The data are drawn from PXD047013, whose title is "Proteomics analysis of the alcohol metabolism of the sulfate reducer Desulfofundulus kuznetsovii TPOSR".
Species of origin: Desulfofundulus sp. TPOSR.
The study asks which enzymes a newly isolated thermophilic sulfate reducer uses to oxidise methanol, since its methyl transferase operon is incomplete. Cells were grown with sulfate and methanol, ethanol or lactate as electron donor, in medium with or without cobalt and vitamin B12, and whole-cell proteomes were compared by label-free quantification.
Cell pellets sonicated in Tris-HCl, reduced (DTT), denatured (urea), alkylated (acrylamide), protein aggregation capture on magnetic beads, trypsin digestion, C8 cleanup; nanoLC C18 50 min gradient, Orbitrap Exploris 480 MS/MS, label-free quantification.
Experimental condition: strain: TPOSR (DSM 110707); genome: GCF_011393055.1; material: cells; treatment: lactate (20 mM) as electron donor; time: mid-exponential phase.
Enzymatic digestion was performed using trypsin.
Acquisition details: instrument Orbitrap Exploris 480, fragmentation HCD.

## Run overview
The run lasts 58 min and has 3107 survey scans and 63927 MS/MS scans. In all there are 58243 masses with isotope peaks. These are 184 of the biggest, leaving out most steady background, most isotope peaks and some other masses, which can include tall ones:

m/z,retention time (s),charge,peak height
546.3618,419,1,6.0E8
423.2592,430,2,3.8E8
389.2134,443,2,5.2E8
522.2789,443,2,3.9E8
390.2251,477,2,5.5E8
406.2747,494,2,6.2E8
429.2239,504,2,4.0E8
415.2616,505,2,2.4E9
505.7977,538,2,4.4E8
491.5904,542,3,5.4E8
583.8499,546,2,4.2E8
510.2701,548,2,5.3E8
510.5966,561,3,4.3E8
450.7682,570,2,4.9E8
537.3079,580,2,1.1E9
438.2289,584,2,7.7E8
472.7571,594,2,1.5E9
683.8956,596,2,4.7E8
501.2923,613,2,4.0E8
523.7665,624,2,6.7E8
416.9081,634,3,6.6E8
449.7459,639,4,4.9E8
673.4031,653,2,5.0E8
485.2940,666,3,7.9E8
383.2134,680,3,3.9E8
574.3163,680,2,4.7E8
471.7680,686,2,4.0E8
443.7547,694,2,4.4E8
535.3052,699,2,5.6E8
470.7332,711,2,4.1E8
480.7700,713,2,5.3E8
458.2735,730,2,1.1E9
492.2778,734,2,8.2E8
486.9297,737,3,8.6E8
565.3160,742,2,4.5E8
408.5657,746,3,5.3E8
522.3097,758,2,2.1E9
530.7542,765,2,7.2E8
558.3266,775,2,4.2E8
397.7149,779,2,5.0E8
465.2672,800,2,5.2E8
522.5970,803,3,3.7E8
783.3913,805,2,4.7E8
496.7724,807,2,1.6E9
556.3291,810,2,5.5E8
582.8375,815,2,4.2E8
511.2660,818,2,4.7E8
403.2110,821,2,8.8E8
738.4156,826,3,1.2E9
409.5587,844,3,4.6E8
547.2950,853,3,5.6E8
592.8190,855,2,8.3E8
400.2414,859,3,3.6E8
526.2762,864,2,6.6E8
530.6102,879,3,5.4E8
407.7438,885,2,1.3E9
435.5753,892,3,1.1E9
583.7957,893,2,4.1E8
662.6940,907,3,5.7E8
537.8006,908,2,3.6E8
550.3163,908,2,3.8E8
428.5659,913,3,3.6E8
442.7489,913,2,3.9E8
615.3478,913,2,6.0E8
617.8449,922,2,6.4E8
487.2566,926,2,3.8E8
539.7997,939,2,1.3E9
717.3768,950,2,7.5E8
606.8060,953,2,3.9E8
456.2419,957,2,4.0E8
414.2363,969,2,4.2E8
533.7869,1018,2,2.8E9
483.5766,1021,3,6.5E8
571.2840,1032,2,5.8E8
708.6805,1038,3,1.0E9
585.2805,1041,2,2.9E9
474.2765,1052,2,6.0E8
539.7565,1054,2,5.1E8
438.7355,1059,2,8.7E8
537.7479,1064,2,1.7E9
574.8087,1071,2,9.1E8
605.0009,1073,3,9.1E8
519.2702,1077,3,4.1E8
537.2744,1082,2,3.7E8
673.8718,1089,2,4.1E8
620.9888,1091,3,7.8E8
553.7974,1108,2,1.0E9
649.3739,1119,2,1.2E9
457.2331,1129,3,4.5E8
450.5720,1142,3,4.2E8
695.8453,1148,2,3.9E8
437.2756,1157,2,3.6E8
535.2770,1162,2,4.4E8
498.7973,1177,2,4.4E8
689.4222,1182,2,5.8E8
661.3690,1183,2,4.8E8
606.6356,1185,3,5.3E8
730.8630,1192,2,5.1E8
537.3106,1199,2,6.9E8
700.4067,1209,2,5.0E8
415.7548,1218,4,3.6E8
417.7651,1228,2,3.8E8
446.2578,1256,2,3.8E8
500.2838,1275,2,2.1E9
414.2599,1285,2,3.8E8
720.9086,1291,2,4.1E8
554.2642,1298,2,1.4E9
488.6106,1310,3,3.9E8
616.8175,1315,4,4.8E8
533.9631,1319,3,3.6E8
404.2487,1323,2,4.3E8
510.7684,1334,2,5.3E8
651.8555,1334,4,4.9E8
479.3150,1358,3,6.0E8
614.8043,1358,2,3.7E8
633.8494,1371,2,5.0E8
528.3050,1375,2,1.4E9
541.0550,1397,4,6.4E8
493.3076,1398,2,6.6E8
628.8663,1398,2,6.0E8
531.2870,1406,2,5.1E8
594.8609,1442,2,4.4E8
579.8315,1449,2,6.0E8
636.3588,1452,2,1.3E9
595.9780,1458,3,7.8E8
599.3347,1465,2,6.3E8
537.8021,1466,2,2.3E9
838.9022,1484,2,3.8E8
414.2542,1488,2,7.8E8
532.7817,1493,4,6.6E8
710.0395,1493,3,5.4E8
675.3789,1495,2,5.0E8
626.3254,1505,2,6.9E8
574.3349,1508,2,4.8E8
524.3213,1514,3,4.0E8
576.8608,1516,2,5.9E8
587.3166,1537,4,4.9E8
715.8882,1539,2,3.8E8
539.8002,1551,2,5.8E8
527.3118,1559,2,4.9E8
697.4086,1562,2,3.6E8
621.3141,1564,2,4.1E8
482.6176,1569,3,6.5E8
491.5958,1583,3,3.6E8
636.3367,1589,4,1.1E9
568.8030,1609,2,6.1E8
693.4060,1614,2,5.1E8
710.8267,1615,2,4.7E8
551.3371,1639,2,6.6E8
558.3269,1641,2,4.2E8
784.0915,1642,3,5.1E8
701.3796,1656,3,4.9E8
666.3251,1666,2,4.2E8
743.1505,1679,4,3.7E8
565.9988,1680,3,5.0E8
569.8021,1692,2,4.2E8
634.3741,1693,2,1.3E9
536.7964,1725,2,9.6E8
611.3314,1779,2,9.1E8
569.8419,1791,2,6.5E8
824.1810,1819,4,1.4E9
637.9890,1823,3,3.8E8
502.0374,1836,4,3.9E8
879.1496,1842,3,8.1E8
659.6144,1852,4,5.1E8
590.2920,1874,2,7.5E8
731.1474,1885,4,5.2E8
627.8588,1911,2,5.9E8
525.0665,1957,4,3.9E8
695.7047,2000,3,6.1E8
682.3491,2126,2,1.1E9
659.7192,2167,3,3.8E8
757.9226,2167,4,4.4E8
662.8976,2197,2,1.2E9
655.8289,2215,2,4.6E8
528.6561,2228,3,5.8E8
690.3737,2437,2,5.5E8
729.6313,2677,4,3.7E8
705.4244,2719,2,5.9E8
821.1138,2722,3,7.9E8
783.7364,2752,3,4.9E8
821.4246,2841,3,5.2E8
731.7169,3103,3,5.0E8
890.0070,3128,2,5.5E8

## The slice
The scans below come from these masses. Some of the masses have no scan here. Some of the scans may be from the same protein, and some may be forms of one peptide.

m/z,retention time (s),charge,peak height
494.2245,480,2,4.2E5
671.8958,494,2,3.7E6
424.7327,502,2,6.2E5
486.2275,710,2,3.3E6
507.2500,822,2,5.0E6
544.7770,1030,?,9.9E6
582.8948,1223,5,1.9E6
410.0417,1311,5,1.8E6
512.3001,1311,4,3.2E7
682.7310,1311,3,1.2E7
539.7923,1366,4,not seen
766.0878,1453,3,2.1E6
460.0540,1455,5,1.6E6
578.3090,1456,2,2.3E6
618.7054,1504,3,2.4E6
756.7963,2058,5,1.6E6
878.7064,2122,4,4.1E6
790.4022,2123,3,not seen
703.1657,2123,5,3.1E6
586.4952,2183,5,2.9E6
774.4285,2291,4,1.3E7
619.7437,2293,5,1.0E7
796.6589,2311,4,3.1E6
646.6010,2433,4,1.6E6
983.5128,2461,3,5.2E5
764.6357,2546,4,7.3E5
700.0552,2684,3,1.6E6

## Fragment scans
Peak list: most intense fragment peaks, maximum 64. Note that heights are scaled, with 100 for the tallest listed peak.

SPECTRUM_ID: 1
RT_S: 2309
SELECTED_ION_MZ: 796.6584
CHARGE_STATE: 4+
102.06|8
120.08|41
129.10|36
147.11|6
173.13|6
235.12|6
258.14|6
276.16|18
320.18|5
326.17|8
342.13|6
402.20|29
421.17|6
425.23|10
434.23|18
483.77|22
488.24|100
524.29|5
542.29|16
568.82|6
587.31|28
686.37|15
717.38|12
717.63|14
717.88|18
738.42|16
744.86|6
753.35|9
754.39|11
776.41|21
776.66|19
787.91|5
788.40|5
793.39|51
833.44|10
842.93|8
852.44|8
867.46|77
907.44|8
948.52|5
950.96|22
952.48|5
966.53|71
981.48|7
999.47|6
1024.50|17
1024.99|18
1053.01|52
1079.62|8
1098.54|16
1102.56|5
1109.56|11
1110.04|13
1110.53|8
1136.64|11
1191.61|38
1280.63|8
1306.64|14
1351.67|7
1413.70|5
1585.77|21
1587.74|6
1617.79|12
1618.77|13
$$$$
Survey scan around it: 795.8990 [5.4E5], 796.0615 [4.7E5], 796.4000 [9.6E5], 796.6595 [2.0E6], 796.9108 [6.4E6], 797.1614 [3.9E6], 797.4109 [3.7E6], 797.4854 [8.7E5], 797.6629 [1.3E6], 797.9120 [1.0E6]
Suggested sequence: KAGPSTPVEVLGFSEVPHAGDQFFVVPDEK
P(correct): 99%
Source protein: Translation initiation factor IF-2 (infB, A0A1M6B4N7, Desulfofundulus thermosubterraneus)
Explained peaks:
ion	m/z
y4	488.24
b9	867.46
b10	966.53
y19++	1053.01
y14++	793.39
Imm-F	120.08
y1-H2O	129.10
y5	587.31
b10++	483.77
y17++	950.96
y14	1585.77
y2	276.16
b9++	434.23
y18++	1024.50
b6	542.29
b8	738.42
y6	686.37
b12	1136.64
y20++	1109.56
y7	833.44
b9-H2O++	425.23
y15++	842.93
int PVE	326.17
b11	1079.62
Imm-E	102.06
y16++	907.44
y12	1351.67
int PH	235.12
int PDE	342.13
y2-H2O	258.14
int GFSE	421.17
b12++	568.82
y13++	744.86
y1	147.11
b22++	1102.56
b10-H2O	948.52
b7++	320.18

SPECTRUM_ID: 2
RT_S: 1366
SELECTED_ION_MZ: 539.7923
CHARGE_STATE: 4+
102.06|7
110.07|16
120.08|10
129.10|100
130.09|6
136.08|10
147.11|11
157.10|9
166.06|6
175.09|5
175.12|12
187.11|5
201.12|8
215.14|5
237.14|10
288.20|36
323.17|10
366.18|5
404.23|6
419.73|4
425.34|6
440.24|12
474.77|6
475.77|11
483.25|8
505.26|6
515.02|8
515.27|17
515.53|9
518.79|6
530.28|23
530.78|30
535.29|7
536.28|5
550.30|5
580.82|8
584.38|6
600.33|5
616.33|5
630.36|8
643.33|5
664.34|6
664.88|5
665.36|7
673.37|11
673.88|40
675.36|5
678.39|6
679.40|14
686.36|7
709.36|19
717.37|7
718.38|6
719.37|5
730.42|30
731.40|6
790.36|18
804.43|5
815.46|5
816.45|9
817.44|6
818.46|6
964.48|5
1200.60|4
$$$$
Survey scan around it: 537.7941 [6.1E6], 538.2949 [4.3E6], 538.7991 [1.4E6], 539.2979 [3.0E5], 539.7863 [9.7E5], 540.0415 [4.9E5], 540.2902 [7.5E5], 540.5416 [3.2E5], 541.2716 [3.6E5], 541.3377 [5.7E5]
Suggested sequence: VHELAKELDIESKELM[Oxidation]QK
P(correct): 99%
Source protein: Translation initiation factor IF-2 (infB, A0A1M6B4N7, Desulfofundulus thermosubterraneus)
Explained peaks:
ion	m/z
y1-H2O	129.10
y17++++ isotope	515.27
Imm-H	110.07
y7++	440.24
y1	147.11
b2	237.14
y17++++ 2nd isotope	515.53
y17++++	515.02
Imm-E	102.06
y17+++	686.36
y4	535.29
b6	678.39
y5	664.34
b7++	404.23
y1-NH3	130.09
b3	366.18
y11++	675.36
b5	550.30
y13+++	536.28

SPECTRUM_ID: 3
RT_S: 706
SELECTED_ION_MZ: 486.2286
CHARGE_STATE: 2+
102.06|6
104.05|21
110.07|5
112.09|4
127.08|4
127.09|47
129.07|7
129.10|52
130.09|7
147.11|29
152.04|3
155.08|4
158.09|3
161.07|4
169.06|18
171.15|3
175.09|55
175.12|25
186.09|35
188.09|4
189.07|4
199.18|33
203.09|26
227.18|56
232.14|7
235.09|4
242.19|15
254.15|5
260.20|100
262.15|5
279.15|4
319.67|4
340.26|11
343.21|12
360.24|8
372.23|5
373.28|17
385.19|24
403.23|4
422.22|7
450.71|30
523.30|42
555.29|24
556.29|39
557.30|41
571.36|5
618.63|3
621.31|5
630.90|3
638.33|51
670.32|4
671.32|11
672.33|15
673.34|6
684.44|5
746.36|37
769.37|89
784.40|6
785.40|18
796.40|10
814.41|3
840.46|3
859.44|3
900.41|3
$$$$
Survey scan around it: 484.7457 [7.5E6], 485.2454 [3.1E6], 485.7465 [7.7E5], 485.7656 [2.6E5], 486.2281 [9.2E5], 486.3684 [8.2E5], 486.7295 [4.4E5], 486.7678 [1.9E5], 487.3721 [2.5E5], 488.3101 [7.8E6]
Suggested sequence: AMMDYKGR
P(correct): 99%
Source protein: Translation initiation factor IF-2 (infB, A0A1M6B4N7, Desulfofundulus thermosubterraneus)
Explained peaks:
ion	m/z
y6	769.37
a2	175.09
y5	638.33
y4	523.30
y7++	450.71
b2	203.09
y1	175.12
y6++	385.19
Imm-M	104.05
y3-NH3	343.21
y3	360.24
y2	232.14
y5-NH3	621.31
y4++	262.15
y5++	319.67
Imm-R-NH3	112.09
y1-NH3	158.09
y7	900.41

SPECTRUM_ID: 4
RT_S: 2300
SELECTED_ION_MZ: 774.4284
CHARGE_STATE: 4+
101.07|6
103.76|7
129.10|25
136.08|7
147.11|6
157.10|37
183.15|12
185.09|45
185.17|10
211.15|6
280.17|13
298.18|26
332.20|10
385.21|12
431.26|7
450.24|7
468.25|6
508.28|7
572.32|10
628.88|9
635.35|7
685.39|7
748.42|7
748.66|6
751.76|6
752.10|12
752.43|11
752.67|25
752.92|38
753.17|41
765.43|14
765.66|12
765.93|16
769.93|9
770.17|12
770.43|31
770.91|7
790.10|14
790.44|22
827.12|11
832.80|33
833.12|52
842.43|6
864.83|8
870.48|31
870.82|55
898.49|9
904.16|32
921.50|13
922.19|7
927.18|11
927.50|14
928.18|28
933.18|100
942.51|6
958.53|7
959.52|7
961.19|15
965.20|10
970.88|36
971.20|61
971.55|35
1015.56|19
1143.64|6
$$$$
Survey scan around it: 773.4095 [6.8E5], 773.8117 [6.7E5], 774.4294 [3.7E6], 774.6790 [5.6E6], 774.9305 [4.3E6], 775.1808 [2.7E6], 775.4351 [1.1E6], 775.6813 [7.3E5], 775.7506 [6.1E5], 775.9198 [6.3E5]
Suggested sequence: SPLSTLQDAEVERVLAELKGGNEKVVNAK
P(correct): 99%
Source protein: Translation initiation factor IF-2 (infB, A0A1M6B4N7, Desulfofundulus thermosubterraneus)
Explained peaks:
ion	m/z
y26+++	933.18
y24+++ isotope	870.82
b2	185.09
y28++++ 2nd isotope	753.17
y28++++ isotope	752.92
a2	157.10
y27+++	970.88
y23+++	832.80
y25+++	904.16
y24+++	870.48
b3	298.18
y1-H2O	129.10
y28++++	752.67
y22+++ isotope	790.44
y10	1015.56
y22+++	790.10
b3-H2O	280.17
prec-NH3++++	770.17
b4	385.21
int PL-CO	183.15
y21+++ isotope	752.10
y3	332.20
y11++	572.32
prec-H2O++++	769.93
y12++	628.88
y9	958.53
y10++	508.28
y4	431.26
y21+++	751.76
int PL	211.15
y11	1143.64
b8	842.43
y1	147.11
Imm-Q	101.07
b5-H2O	468.25

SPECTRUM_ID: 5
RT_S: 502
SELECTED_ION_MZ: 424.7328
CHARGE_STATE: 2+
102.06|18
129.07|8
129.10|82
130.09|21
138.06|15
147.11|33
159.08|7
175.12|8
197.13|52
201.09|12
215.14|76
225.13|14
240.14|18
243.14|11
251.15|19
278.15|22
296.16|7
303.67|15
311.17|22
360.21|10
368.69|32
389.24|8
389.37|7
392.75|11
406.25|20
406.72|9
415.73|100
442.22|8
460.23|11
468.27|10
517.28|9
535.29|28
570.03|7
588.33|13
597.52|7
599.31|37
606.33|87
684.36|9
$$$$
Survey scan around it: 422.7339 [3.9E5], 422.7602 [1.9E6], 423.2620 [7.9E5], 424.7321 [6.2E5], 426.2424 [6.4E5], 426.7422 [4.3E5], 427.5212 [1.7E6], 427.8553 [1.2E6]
Suggested sequence: ELAEKMK
P(correct): 98%
Source protein: Translation initiation factor IF-2 (infB, A0A1M6B4N7, Desulfofundulus thermosubterraneus)
Explained peaks:
ion	m/z
prec-H2O++	415.73
y5	606.33
y1-H2O	129.10
a2	215.14
y1	147.11
y4	535.29
y2	278.15
y1-NH3	130.09
y3	406.25
a1	102.06
y5++	303.67
b2-H2O	225.13
int AE	201.09
b2	243.14
int AEKM	460.23
y6++	360.21
y4-H2O	517.28
b3-H2O	296.16

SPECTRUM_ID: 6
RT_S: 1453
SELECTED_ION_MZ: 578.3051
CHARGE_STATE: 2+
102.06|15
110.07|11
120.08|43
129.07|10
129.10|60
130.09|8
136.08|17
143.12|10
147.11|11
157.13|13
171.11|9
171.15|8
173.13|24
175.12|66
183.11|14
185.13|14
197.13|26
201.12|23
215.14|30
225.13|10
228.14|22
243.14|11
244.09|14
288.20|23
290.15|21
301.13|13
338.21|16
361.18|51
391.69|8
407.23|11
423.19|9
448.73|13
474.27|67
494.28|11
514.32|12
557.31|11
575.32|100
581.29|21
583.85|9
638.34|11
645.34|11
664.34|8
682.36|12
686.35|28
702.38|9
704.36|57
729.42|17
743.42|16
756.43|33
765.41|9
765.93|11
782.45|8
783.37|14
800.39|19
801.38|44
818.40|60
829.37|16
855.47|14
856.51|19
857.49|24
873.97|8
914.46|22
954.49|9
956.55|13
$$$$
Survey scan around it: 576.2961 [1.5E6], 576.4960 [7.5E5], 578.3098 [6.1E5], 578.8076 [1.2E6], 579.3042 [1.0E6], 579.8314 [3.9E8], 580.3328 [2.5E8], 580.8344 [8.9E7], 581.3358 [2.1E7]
Suggested sequence: [Glu->pyro-Glu]-ELLNETLADR
P(correct): 75%
Source protein: Translation initiation factor IF-2 (infB, A0A1M6B4N7, Desulfofundulus thermosubterraneus), if the peptide is right
Explained peaks:
ion	m/z
y5	575.32
y4	474.27
y1	175.12
y7	818.40
y6	704.36
y3	361.18
y7-NH3	801.38
int TL	215.14
y6-H2O	686.35
a2	197.13
y8-NH3	914.46
int LN	228.14
y2	290.15
b5	581.29
y7-H2O	800.39
b3	338.21
Imm-E	102.06
int NE	244.09
int LA	185.13
int LA-CO	157.13
y5-H2O	557.31
b2	225.13
b6-H2O	664.34

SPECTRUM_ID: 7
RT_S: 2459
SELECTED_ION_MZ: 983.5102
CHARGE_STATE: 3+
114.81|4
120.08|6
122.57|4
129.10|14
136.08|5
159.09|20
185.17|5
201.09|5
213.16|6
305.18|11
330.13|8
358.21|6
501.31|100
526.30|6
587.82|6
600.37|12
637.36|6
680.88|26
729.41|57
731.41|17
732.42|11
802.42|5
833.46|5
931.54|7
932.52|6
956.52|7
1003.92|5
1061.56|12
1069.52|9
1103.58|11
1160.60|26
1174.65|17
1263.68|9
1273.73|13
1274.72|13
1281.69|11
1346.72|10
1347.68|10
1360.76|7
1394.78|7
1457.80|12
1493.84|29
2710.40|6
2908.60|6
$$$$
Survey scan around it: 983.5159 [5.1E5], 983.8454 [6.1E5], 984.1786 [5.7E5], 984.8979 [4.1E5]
Suggested sequence: VKQQLTE[Methyl]YGLVAEEWGGDTVMVPVSAK
P(correct): 25%
Runners-up: VK[Methyl]QQLTEYGLVAEEWGGDTVMVPVSAK (confidence 15%)
Too few site-determining ions to place the modification firmly.
Source protein: Translation initiation factor IF-2 (infB, A0A1M6B4N7, Desulfofundulus thermosubterraneus), if the peptide is right
Explained peaks, assuming the first:
ion	m/z
y5	501.31
y12	1160.60
Imm-W	159.09
y7	731.41
b10	1174.65
y1-H2O	129.10
b11 isotope	1274.72
b11	1273.73
y6	600.37
b9	1061.56
y3	305.18
y11	1103.58
int AEE	330.13
y9	931.54
int LV	213.16
b10++	587.82
b11++	637.36
Imm-Y	136.08
int AE	201.09

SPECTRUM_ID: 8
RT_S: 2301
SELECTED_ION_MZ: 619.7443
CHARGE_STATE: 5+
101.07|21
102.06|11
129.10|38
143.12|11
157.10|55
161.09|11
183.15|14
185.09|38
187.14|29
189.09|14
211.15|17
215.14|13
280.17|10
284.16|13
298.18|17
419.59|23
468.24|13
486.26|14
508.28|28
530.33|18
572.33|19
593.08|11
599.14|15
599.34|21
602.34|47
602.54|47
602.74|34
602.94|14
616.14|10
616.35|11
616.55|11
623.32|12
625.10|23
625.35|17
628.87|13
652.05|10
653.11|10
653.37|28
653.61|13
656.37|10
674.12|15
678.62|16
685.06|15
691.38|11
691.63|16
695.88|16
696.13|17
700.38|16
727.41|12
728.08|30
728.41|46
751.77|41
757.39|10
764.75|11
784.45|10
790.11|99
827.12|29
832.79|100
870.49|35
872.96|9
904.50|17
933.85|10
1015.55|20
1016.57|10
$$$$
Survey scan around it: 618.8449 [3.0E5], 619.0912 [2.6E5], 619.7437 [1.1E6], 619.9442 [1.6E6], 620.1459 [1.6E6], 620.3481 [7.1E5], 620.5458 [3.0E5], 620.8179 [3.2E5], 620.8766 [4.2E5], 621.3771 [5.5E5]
Same neutral mass as scan 4, in a different charge state and at about the same time. Recurring here: that scan's y10, y10++, y11++, y12++, y21+++, y22+++, y23+++ and y24+++.
Suggested sequence: SPLSTLQDAEVERVLAELKGGNEKVVNAK
P(correct): 90%
Source protein: Translation initiation factor IF-2 (infB, A0A1M6B4N7, Desulfofundulus thermosubterraneus)
Explained peaks:
ion	m/z
y23+++	832.79
y22+++	790.11
a2	157.10
y28^5 isotope	602.54
y28^5	602.34
y20+++ isotope	728.41
y21+++	751.77
b2	185.09
y1-H2O	129.10
y24+++	870.49
y28^5 2nd isotope	602.74
y20+++	728.08
int TL-CO	187.14
y10++	508.28
y12+++	419.59
b6	599.34
Imm-Q	101.07
y10	1015.55
y11++	572.33
y5	530.33
b3	298.18
int PL	211.15
y19+++	685.06
int PL-CO	183.15
b5	486.26
y28^5 3rd isotope	602.94
int ST	189.09
int TL	215.14
y12++	628.87
b5-H2O	468.24
b7	727.41
prec-NH3^5 isotope	616.55
int ST-CO	161.09
Imm-E	102.06
prec-NH3^5	616.35
y18+++	652.05
b3-H2O	280.17
prec-H2O^5	616.14

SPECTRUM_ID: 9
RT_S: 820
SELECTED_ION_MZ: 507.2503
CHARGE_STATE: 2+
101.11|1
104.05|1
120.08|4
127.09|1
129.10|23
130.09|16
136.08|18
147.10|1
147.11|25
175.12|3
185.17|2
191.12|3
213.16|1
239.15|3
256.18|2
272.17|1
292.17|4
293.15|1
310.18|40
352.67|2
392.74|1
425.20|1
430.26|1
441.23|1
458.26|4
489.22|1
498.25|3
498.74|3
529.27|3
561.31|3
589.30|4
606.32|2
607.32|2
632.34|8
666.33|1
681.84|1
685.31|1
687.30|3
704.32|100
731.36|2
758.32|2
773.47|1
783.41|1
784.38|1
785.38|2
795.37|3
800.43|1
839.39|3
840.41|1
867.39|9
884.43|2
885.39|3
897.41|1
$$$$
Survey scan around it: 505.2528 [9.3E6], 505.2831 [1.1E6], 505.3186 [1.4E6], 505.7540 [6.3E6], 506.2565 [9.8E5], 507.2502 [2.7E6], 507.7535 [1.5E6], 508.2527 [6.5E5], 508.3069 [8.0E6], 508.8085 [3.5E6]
Suggested sequence: VRAMMDYK
P(correct): 99%
Source protein: Translation initiation factor IF-2 (infB, A0A1M6B4N7, Desulfofundulus thermosubterraneus)
Explained peaks:
ion	m/z
b6	704.32
y2	310.18
y1	147.11
y1-H2O	129.10
Imm-Y	136.08
y1-NH3	130.09
b7	867.39
b4	458.26
y2-H2O	292.17
b5	589.30
a7	839.39
b2-NH3	239.15
prec-H2O++	498.25
prec-NH3++	498.74
b6-NH3	687.30
b2	256.18
y6	758.32
b6++	352.67
b4-NH3	441.23
y3	425.20
Imm-K	101.11
Imm-M	104.05
y7-NH3	897.41
y2-NH3	293.15
a4	430.26

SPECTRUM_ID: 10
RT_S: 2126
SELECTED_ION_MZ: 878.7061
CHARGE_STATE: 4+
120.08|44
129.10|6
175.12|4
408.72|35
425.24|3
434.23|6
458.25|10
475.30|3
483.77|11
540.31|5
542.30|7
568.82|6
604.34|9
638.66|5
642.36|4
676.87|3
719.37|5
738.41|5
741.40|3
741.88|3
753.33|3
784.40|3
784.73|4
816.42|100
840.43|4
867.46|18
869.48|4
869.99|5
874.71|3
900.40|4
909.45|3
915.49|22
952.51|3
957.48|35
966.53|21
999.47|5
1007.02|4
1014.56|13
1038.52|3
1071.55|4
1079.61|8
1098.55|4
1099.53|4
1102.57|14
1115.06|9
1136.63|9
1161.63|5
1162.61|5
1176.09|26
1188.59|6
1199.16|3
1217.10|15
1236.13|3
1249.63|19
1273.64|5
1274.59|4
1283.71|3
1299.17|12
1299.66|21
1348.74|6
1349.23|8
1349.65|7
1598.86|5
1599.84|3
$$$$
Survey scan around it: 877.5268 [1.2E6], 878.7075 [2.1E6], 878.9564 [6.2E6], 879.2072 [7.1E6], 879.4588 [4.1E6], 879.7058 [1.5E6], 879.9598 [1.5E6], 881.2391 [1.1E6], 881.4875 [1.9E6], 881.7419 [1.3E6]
Against scan 1, this peptide measures about 328.19 Da heavier. The peaks in common include that scan's b9, b9++, b10, b10++, b11, b12, b12++ and b22++. Shifted by that mass: that scan's y1 to 475.30 (y4 here), y2 to 604.34 (y5 here), y4 to 816.42 (y7 here), y5 to 915.49 (y8 here), y6 to 1014.56 (y9 here).
Suggested sequence: KAGPSTPVEVLGFSEVPHAGDQFFVVPDEKTAR
P(correct): 99%
Source protein: Translation initiation factor IF-2 (infB, A0A1M6B4N7, Desulfofundulus thermosubterraneus)
Explained peaks:
ion	m/z
y7	816.42
Imm-F	120.08
y17++	957.48
y7++	408.72
b23++	1176.09
y8	915.49
b25++ isotope	1299.66
b10	966.53
b24++	1249.63
b9	867.46
y22++	1217.10
b22++	1102.57
y9	1014.56
b25++	1299.17
b10++	483.77
y8++	458.25
y5	604.34
b12	1136.63
y20++	1115.06
b11	1079.61
b6	542.30
b12++	568.82
y21++	1188.59
b9++	434.23
y23++	1273.64
y10	1161.63
b8	738.41
b16	1598.86
y6	719.37
y17+++	638.66
b11++	540.31
y18++	1007.02
y19++	1071.55
y1	175.12
b23+++ isotope	784.73
y15++	840.43
b13++	642.36
b15-NH3++	741.88
b14-H2O++	676.87
y4	475.30
b15-H2O++	741.40
b21++	1038.52
b23+++	784.40
b13	1283.71
b19++	952.51

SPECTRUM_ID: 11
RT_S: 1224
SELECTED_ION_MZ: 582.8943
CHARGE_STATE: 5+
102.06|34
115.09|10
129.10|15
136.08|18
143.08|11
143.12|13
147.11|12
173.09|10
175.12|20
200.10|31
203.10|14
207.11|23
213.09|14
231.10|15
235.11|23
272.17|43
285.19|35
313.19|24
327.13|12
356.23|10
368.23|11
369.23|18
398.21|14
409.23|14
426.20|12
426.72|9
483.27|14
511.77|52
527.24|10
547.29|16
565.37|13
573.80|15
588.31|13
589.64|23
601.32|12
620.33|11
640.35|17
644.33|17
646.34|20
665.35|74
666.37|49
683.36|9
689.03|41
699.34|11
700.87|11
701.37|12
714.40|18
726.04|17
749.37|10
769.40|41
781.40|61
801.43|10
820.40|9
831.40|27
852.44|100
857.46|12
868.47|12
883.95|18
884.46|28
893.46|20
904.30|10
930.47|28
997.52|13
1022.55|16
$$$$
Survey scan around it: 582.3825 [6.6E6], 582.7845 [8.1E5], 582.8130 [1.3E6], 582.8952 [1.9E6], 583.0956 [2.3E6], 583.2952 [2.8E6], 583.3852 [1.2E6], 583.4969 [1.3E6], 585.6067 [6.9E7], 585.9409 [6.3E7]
Suggested sequence: ETNVTATEAGGITQHIGAYQVEHNNKK
P(correct): 90%
Source protein: Translation initiation factor IF-2 (infB, A0A1M6B4N7, Desulfofundulus thermosubterraneus)
Explained peaks:
ion	m/z
y18+++	665.35
y19+++	689.03
y6	769.40
a1	102.06
y15++ isotope	884.46
y15+++	589.64
y17+++	646.34
y15++	883.95
Imm-Y	136.08
y11++	644.33
y5	640.35
y1-H2O	129.10
b2	231.10
b2-H2O	213.09
a2	203.10
y18++	997.52
y1	147.11
b3-H2O	327.13
b4-H2O	426.20
y7	868.47
y12++ isotope	701.37
y12++	700.87
b7-H2O	699.34
b5-H2O	527.24

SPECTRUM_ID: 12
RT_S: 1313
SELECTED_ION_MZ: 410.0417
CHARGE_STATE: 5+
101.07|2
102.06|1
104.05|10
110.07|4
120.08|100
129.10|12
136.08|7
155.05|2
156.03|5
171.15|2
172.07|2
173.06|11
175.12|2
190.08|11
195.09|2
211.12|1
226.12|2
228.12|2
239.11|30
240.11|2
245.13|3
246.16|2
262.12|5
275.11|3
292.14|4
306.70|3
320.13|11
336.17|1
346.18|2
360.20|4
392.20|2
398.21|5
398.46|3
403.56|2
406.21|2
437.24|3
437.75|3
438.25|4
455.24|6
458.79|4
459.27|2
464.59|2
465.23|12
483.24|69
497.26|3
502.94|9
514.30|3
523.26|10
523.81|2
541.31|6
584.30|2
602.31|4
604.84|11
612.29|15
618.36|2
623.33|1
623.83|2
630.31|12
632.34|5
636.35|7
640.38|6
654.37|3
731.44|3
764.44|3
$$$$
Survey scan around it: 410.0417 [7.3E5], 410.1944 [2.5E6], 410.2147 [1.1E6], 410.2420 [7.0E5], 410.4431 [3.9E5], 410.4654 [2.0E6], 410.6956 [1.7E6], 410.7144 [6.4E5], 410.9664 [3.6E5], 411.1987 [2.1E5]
Suggested sequence: VIRDGVVVYEGKLDSLKR
P(correct): 90%
Source protein: Translation initiation factor IF-2 (infB, A0A1M6B4N7, Desulfofundulus thermosubterraneus)
Explained peaks:
ion	m/z
y10++	604.84
Imm-Y	136.08
b5	541.31
b6	640.38
y8++	458.79
y11++	654.37
y9-H2O++	514.30
y6	731.44
y1	175.12
y5	618.36
y10+++	403.56
Imm-E	102.06

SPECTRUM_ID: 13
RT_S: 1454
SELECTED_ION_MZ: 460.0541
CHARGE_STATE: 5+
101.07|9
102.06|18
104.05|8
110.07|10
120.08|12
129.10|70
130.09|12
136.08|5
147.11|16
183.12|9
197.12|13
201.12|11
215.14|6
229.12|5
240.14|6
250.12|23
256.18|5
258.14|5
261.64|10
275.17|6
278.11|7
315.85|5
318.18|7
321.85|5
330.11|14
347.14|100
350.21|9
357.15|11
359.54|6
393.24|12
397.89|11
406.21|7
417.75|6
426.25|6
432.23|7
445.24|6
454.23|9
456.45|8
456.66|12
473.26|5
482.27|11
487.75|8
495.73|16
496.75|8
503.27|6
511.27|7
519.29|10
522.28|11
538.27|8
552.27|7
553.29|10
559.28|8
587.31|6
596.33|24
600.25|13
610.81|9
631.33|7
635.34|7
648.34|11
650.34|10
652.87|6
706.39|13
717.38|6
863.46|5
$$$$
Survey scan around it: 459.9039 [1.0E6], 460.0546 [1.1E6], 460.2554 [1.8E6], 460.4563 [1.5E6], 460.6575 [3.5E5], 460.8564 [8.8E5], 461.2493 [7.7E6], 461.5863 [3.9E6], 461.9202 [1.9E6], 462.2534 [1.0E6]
Suggested sequence: RVHELAKELDIESKELMQK
P(correct): 99%
Source protein: Translation initiation factor IF-2 (infB, A0A1M6B4N7, Desulfofundulus thermosubterraneus)
Explained peaks:
ion	m/z
y1-H2O	129.10
b10++	596.33
Imm-E	102.06
y1	147.11
b3++	197.12
b6	706.39
b2-NH3++	120.08
b3	393.24
y1-NH3	130.09
int LD-CO	201.12
y5	648.34
b10+++	397.89
b4	522.28
b8++	482.27
Imm-H	110.07
y4	519.29
y9++	553.29
b4++	261.64
y10++	610.81
Imm-Q	101.07
prec-H2O^5	456.45
Imm-M	104.05
y8-H2O++	487.75
y16+++	635.34
y7++	432.23
b5++	318.18
y3	406.21
y11+++	445.24
b12++	717.38
b9+++	359.54
y2	275.17
b7++	417.75
b10-H2O++	587.31
b11++	652.87
y2-NH3	258.14
b2	256.18
b8+++	321.85
y7	863.46
b8-H2O++	473.26
int LD	229.12

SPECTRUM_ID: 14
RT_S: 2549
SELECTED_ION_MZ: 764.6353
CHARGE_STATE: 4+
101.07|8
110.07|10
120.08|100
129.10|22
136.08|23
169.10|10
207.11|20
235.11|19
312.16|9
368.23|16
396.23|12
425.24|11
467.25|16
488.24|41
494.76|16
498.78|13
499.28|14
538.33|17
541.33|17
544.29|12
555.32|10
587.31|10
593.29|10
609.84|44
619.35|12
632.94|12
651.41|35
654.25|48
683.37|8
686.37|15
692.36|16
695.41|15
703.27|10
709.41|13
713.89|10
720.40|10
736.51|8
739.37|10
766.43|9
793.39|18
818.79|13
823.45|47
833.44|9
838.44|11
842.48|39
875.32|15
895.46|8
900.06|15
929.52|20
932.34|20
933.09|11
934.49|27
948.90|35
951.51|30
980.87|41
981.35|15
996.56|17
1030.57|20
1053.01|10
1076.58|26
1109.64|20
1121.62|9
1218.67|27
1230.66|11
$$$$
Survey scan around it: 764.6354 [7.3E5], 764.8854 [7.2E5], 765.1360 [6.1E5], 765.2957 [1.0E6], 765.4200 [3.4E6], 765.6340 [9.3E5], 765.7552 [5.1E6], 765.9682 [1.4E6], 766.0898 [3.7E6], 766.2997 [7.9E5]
Against scan 1, the neutral mass is about 128.09 Da lighter. The peaks in common include scan 1's y4, y5, y6, y7, y14++ and y19++. Shifted by that mass: scan 1's b9 to 739.37 (b8 here), b10 to 838.44 (b9 here), b11 to 951.51 (b10 here).
Suggested sequence: AGPSTPVEVLGFSEVPHAGDQFFVVPDEK
P(correct): 90%
Source protein: Translation initiation factor IF-2 (infB, A0A1M6B4N7, Desulfofundulus thermosubterraneus)
Explained peaks:
ion	m/z
Imm-F	120.08
y4	488.24
b10	951.51
y1-H2O	129.10
y14++	793.39
int PVEVL	538.33
y6	686.37
int PVEV	425.24
b9	838.44
y19++	1053.01
b8	739.37
y5	587.31
Imm-H	110.07
y7	833.44
int VPD	312.16
a2	101.07

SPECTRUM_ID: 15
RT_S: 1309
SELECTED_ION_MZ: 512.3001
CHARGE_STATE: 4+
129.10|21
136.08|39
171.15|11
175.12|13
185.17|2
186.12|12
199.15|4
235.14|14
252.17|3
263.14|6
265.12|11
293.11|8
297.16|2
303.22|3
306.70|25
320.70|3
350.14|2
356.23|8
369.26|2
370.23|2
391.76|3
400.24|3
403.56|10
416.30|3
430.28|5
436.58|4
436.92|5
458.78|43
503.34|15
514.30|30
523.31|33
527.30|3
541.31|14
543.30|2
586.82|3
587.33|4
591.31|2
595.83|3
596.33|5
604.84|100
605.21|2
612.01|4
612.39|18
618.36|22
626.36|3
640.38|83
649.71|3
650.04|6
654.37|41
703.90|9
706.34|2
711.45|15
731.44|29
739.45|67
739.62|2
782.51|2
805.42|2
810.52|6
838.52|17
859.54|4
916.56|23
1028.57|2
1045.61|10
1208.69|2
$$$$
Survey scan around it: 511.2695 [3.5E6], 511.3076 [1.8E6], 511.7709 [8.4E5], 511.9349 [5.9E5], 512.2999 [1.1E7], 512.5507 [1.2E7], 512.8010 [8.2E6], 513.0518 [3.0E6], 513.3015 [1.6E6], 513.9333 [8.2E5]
Same neutral mass as scan 12, in a different charge state and at about the same time. The peaks in common include that scan's b6, y1, y5, y6, y8++, y10++, y10+++ and y11++.
Suggested sequence: VIRDGVVVYEGKLDSLKR
P(correct): 99%
Source protein: Translation initiation factor IF-2 (infB, A0A1M6B4N7, Desulfofundulus thermosubterraneus)
Explained peaks:
ion	m/z
y10++	604.84
b6	640.38
b7	739.45
y8++	458.78
y11++	654.37
Imm-Y	136.08
y9++	523.31
y9-H2O++	514.30
y6	731.44
y8	916.56
y5	618.36
a6	612.39
b8	838.52
a7	711.45
y4	503.34
b5	541.31
int VY-CO	235.14
y1	175.12
int GK	186.12
int VV-CO	171.15
int YE-CO	265.12
y10+++	403.56
y9	1045.61
y12++	703.90
int YE	293.11
y17+++ isotope	650.04
int VY	263.14
a8	810.52
y7++	430.28
y11+++ isotope	436.92
y10-NH3++	596.33
y7	859.54
int VV	199.15
y16+++	612.01
y11+++	436.58
y10-H2O++	595.83
y4++	252.17
y17+++	649.71
b6++	320.70
y3	416.30
y2	303.22
a2	185.17
b7++	370.23
b3	369.26
int YEG	350.14

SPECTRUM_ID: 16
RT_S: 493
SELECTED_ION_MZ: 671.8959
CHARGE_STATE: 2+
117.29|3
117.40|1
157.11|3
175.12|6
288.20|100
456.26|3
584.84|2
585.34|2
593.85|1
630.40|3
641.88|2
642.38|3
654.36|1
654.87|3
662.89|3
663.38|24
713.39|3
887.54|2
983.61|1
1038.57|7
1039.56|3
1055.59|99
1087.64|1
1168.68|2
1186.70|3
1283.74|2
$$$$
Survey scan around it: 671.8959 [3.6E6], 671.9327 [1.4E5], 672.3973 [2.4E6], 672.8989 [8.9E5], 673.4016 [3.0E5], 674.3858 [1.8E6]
Suggested sequence: RVAEKEKVDIR
P(correct): 99%
Source protein: Translation initiation factor IF-2 (infB, A0A1M6B4N7, Desulfofundulus thermosubterraneus)
Explained peaks:
ion	m/z
y2	288.20
b9	1055.59
prec-NH3++	663.38
b9-NH3	1038.57
y1	175.12
b4	456.26
y10	1186.70
y5	630.40
b6	713.39
y1-H2O	157.11
prec-H2O++	662.89
y7	887.54
b10	1168.68
y10-NH3++	585.34
b10++	584.84
y10++	593.85

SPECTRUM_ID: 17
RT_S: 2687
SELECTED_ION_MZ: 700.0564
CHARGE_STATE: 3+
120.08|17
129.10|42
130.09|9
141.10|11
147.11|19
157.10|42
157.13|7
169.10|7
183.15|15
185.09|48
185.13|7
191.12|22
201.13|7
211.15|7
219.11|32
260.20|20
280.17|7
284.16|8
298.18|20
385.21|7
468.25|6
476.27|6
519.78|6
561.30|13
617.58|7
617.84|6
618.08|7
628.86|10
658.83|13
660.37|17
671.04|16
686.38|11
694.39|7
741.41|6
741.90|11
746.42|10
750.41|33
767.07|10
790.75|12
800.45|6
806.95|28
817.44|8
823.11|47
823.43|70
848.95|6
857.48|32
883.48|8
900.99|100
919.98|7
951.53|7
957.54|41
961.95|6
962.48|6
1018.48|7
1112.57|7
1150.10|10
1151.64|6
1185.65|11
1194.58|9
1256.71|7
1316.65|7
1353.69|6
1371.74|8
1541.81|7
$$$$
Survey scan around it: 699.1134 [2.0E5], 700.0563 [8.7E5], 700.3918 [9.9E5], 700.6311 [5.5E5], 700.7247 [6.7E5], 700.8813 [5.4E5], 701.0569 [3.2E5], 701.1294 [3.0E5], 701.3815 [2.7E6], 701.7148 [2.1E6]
Against scan 4, this peptide measures about 996.54 Da lighter. Recurring here: scan 4's b2, b3, b4 and y1.
Suggested sequence: SPLSTLQDAEVERVLAELK
P(correct): 99%
Source protein: Translation initiation factor IF-2 (infB, A0A1M6B4N7, Desulfofundulus thermosubterraneus)
Explained peaks:
ion	m/z
y16++	900.99
b2	185.09
a2	157.10
y1-H2O	129.10
y17++	957.54
y13++	750.41
y15++	857.48
y14++	806.95
b3	298.18
y2	260.20
y1	147.11
y18+++	671.04
int PL-CO	183.15
y13-NH3++	741.90
y12++	686.38
y11++	628.86
y1-NH3	130.09
y12	1371.74
int LA-CO	157.13
int PL	211.15
b3-H2O	280.17
prec-NH3+++	694.39
y11	1256.71
b4	385.21
int LS	201.13
int LA	185.13
b17++	919.98
y13-H2O++	741.41
y15-NH3++	848.95
b5-H2O	468.25
Probable co-eluting peptide: AFLPASLVERGYVEDLSKYVGETVR/4 at m/z 700.38, with b2 219.11, y5 561.30, y6 660.37, y7 823.43, y8 951.53, y10 1151.64

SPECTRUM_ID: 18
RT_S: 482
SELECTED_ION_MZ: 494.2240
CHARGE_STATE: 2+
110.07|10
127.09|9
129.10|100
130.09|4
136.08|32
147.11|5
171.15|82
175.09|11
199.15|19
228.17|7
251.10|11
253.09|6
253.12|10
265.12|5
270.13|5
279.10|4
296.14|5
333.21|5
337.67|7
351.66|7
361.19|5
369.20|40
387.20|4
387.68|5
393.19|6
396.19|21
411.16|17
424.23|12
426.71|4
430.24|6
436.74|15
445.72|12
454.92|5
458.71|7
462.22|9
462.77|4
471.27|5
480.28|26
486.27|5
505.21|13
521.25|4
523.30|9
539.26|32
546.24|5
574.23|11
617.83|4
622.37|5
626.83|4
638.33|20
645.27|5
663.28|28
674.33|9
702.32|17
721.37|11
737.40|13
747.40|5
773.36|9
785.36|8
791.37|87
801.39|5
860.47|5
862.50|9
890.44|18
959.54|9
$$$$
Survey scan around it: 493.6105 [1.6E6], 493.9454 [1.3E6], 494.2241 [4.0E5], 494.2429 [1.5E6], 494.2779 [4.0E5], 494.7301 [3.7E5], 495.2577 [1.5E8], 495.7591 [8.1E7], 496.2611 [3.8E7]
Compared with scan 3, the neutral mass is about 15.99 Da heavier. The peaks in common include scan 3's y4 and y5. Shifted by that mass, divided by the ion's charge: that scan's y6 to 785.36, y6++ to 393.19, y7++ to 458.71.
Suggested sequence: AMM[Oxidation]DYKGR
P(correct): 90%
Source protein: Translation initiation factor IF-2 (infB, A0A1M6B4N7, Desulfofundulus thermosubterraneus)
Explained peaks:
ion	m/z
Imm-Y	136.08
y5	638.33
y6-CH4SO	721.37
a2	175.09
prec-CH4SO++	462.22
y4	523.30
y6	785.36
y7++	458.71
y6++	393.19
y6-CH4SO++	361.19
y7-CH4SO++	426.71

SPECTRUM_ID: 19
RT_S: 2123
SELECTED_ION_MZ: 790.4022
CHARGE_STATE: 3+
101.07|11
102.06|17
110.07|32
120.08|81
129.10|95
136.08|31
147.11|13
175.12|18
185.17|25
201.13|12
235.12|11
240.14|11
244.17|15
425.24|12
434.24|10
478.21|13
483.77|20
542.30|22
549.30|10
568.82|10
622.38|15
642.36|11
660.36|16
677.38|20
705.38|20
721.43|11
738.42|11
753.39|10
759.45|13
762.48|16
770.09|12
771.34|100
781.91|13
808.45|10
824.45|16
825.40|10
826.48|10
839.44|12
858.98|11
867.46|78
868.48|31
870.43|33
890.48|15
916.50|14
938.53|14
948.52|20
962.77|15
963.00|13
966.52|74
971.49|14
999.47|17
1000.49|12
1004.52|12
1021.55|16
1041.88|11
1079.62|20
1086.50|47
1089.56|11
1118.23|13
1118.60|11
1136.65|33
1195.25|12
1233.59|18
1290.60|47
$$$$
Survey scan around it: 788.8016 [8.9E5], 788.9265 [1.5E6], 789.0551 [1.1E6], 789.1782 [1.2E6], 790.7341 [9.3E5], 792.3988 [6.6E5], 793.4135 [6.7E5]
Relative to scan 1, this peptide measures about 814.42 Da lighter. Recurring here: scan 1's b8, b9, b9++, b10, b10++, b11, b12 and b12++. Moved by the same mass: scan 1's y14 to 771.34 (y7 here).
Suggested sequence: KAGPSTPVEVLGFSEVPHAGDQF
P(correct): 90%
Source protein: Translation initiation factor IF-2 (infB, A0A1M6B4N7, Desulfofundulus thermosubterraneus)
Explained peaks:
ion	m/z
y7	771.34
Imm-F	120.08
b9	867.46
b10	966.52
y12	1290.60
y10	1086.50
b12	1136.65
y8	870.43
Imm-H	110.07
b6	542.30
b10-H2O	948.52
b10++	483.77
b11	1079.62
y11	1233.59
y19-H2O++	999.47
Imm-E	102.06
int PHAGD	478.21
b17-H2O++	839.44
b13++	642.36
b3-NH3	240.14
b8	738.42
Imm-Q	101.07
b9++	434.24
b12++	568.82

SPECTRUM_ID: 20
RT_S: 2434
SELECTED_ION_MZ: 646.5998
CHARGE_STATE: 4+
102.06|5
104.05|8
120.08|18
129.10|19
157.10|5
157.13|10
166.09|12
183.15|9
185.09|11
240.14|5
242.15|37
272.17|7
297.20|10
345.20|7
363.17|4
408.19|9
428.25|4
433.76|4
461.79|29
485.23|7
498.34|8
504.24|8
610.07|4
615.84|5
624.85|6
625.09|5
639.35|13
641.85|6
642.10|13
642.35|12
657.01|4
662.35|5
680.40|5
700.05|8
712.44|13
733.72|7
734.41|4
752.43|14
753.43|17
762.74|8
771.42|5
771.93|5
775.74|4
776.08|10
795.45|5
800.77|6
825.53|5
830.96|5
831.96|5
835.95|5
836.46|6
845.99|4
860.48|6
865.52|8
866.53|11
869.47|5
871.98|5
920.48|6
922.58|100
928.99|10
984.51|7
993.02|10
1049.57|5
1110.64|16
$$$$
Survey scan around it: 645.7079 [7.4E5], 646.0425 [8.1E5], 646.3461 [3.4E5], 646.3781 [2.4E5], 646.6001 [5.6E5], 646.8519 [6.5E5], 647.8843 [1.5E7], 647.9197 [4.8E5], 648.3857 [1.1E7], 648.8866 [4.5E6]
Relative to scan 17, this peptide measures about 485.22 Da heavier. Shared peaks include that scan's b2. Shifted by that mass, divided by the ion's charge: that scan's y12++ to 928.99 (y17++ here), y13++ to 993.02 (y18++ here), y14++ to 1049.57 (y19++ here).
Suggested sequence: SPLSTLQDAEVERVLAELKGGNEK
P(correct): 90%
Source protein: Translation initiation factor IF-2 (infB, A0A1M6B4N7, Desulfofundulus thermosubterraneus)
Explained peaks:
ion	m/z
y1-H2O	129.10
prec-H2O++++	642.10
prec-NH3++++	642.35
b2	185.09
y17++	928.99
y18++	993.02
y21+++	762.74
y19+++	700.05
y5	504.24
y18-NH3++	984.51
y20+++	733.72
y17-NH3++	920.48
y15++ isotope	836.46
y14++	771.42
Imm-E	102.06
y18+++	662.35
a2	157.10
y19++	1049.57
y15++	835.95

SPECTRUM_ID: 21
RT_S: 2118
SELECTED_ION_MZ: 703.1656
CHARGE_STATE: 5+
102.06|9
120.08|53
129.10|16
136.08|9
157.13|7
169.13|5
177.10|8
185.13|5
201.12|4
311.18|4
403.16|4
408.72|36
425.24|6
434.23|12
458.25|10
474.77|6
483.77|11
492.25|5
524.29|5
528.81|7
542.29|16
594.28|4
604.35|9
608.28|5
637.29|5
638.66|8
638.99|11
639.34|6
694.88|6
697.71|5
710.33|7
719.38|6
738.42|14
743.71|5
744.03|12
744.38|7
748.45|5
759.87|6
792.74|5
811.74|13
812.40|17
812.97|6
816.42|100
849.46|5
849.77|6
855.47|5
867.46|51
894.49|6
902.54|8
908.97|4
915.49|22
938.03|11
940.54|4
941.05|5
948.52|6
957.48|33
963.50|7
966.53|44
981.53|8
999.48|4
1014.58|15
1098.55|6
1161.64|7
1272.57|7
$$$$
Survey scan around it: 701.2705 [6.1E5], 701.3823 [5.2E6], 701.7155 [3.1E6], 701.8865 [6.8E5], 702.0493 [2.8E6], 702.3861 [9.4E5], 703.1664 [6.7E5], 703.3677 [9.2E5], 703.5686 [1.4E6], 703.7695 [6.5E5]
The same neutral mass as scan 10, at another charge and at about the same time. Shared peaks include that scan's y7, y7++, y8, y8++, y9, y10, y17++ and y17+++.
Suggested sequence: KAGPSTPVEVLGFSEVPHAGDQFFVVPDEKTAR
P(correct): 90%
Source protein: Translation initiation factor IF-2 (infB, A0A1M6B4N7, Desulfofundulus thermosubterraneus)
Explained peaks:
ion	m/z
y7	816.42
Imm-F	120.08
b9	867.46
b10	966.53
y7++	408.72
y17++	957.48
y8	915.49
b6	542.29
y9	1014.58
b8	738.42
y22+++	811.74
b9++	434.23
b10++	483.77
y17+++ isotope	638.99
y8++	458.25
Imm-E	102.06
y5	604.35
y17+++	638.66
y10	1161.64
b7	639.34
b10-H2O	948.52
b10-H2O++	474.77
y6	719.38
b9-H2O++	425.24
b9-H2O	849.46
y21+++	792.74
b6-H2O	524.29
y20+++	743.71
y16++	908.97
b7-H2O++	311.18

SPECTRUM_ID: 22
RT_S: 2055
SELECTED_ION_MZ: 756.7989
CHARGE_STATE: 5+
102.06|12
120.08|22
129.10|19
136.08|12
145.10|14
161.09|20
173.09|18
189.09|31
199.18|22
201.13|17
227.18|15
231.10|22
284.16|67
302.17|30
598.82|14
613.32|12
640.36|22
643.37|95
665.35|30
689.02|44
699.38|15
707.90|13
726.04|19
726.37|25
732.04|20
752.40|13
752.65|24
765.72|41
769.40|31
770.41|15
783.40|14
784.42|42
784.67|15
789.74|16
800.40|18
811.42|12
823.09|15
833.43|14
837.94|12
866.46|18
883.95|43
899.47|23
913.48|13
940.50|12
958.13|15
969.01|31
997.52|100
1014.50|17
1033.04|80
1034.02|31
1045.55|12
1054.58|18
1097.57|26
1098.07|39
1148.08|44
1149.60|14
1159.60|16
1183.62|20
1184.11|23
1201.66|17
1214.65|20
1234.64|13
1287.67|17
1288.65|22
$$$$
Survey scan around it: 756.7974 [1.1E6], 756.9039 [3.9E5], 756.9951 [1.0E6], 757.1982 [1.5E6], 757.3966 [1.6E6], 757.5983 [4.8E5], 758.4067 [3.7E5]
Against scan 11, the neutral mass is about 869.52 Da heavier. Recurring here: that scan's y5, y6, y15++, y18++, y18+++ and y19+++.
Suggested sequence: TSLLDAIRETNVTATEAGGITQHIGAYQVEHNNKK
P(correct): 90%
Source protein: Translation initiation factor IF-2 (infB, A0A1M6B4N7, Desulfofundulus thermosubterraneus)
Explained peaks:
ion	m/z
y18++	997.52
y19++	1033.04
b3-H2O	284.16
y21++	1148.08
y19+++	689.02
y15++	883.95
y21+++	765.72
y20++ isotope	1098.07
y6	769.40
b2	189.09
y17++	969.01
b3	302.17
y18+++	665.35
y20++	1097.57
y5	640.36
int ET	231.10
int LL-CO	199.18
a2	161.09
y20+++	732.04
b11	1214.65
y22++	1183.62
y1-H2O	129.10
int TA	173.09
y11	1287.67
int SL	201.13
y9	1159.60
b13-NH3++	699.38
int LL	227.18
y23+++	823.09
b11-H2O++	598.82
y14++	833.43
int TA-CO	145.10
b18-H2O++	913.48
b13++	707.90
Imm-Y	136.08
Imm-E	102.06
y16++	940.50

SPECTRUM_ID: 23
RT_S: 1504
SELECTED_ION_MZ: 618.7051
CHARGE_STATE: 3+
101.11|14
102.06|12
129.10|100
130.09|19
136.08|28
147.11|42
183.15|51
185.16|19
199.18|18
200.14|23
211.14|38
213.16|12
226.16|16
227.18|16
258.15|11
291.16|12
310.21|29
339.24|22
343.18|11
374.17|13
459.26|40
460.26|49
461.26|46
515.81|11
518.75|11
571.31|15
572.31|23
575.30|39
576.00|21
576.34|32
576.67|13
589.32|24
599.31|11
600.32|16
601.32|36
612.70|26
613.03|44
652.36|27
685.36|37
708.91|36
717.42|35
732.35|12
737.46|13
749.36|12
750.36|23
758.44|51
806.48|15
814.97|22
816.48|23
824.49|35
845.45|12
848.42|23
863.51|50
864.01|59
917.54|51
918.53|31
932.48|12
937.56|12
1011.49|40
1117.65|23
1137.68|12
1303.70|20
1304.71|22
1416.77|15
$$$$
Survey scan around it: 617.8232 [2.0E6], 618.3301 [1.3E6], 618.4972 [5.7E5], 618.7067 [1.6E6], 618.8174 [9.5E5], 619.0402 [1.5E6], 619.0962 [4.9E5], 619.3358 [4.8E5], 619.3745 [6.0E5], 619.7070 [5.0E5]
Suggested sequence: KPIVIGESITVKELAEK
P(correct): 99%
Source protein: Translation initiation factor IF-2 (infB, A0A1M6B4N7, Desulfofundulus thermosubterraneus)
Explained peaks:
ion	m/z
y1-H2O	129.10
y16++ isotope	864.01
y8	917.54
y14++	758.44
y16++	863.51
prec-NH3+++	613.03
y1	147.11
y8++	459.26
b4-NH3++	211.14
y13++	708.91
y6	717.42
b8	824.49
y16+++ isotope	576.34
int PIV	310.21
y12++	652.36
prec-H2O+++	612.70
y5	589.32
y10	1117.65
y7	816.48
y12 isotope	1304.71
b3	339.24
y15++	814.97
y16+++	576.00
y12	1303.70
y1-NH3	130.09
int IV-CO	185.16
b2	226.16
y13	1416.77
y5-H2O	571.31
b8-H2O	806.48
a1	101.11
b7	737.46
b11	1137.68
int IV	213.16
b9	937.56
Imm-E	102.06
y9++	515.81
y2-H2O	258.15

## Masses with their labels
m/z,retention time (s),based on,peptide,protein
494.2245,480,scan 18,AMM[Oxidation]DYKGR,infB
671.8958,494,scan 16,RVAEKEKVDIR,infB
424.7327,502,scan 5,ELAEKMK,infB
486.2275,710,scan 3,AMMDYKGR,infB
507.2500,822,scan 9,VRAMMDYK,infB
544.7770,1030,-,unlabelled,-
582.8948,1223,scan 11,ETNVTATEAGGITQHIGAYQVEHNNKK,infB
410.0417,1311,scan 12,VIRDGVVVYEGKLDSLKR,infB
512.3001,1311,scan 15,VIRDGVVVYEGKLDSLKR,infB
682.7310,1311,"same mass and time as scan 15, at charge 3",VIRDGVVVYEGKLDSLKR,infB
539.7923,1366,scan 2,VHELAKELDIESKELM[Oxidation]QK,infB
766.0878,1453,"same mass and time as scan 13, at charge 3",RVHELAKELDIESKELMQK,infB
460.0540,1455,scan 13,RVHELAKELDIESKELMQK,infB
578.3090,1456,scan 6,[Glu->pyro-Glu]-ELLNETLADR (uncertain),"infB, if the peptide is right"
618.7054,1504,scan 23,KPIVIGESITVKELAEK,infB
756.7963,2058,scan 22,TSLLDAIRETNVTATEAGGITQHIGAYQVEHNNKK,infB
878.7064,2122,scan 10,KAGPSTPVEVLGFSEVPHAGDQFFVVPDEKTAR,infB
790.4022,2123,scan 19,KAGPSTPVEVLGFSEVPHAGDQF,infB
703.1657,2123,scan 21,KAGPSTPVEVLGFSEVPHAGDQFFVVPDEKTAR,infB
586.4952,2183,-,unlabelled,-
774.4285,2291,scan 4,SPLSTLQDAEVERVLAELKGGNEKVVNAK,infB
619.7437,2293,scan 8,SPLSTLQDAEVERVLAELKGGNEKVVNAK,infB
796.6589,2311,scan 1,KAGPSTPVEVLGFSEVPHAGDQFFVVPDEK,infB
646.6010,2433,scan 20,SPLSTLQDAEVERVLAELKGGNEK,infB
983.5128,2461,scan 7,VKQQLTE[Methyl]YGLVAEEWGGDTVMVPVSAK (only a guess),"infB, if the peptide is right"
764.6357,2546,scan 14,AGPSTPVEVLGFSEVPHAGDQFFVVPDEK,infB
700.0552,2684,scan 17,SPLSTLQDAEVERVLAELK,infB

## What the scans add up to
- Scans 1, 2, 3, 4, 5, 8, 9, 10, 11, 12, 13, 14, 15, 16, 17, 18, 19, 20, 21, 22 and 23: 17 peptides of Translation initiation factor IF-2 (infB, A0A1M6B4N7, Desulfofundulus thermosubterraneus). These scans cover residues 5-23, 33-61, 267-285, 365-399, 566-575, 579-611, 717-727 and 791-808 of its 851 residues. Scans 6 and 7 may belong here too.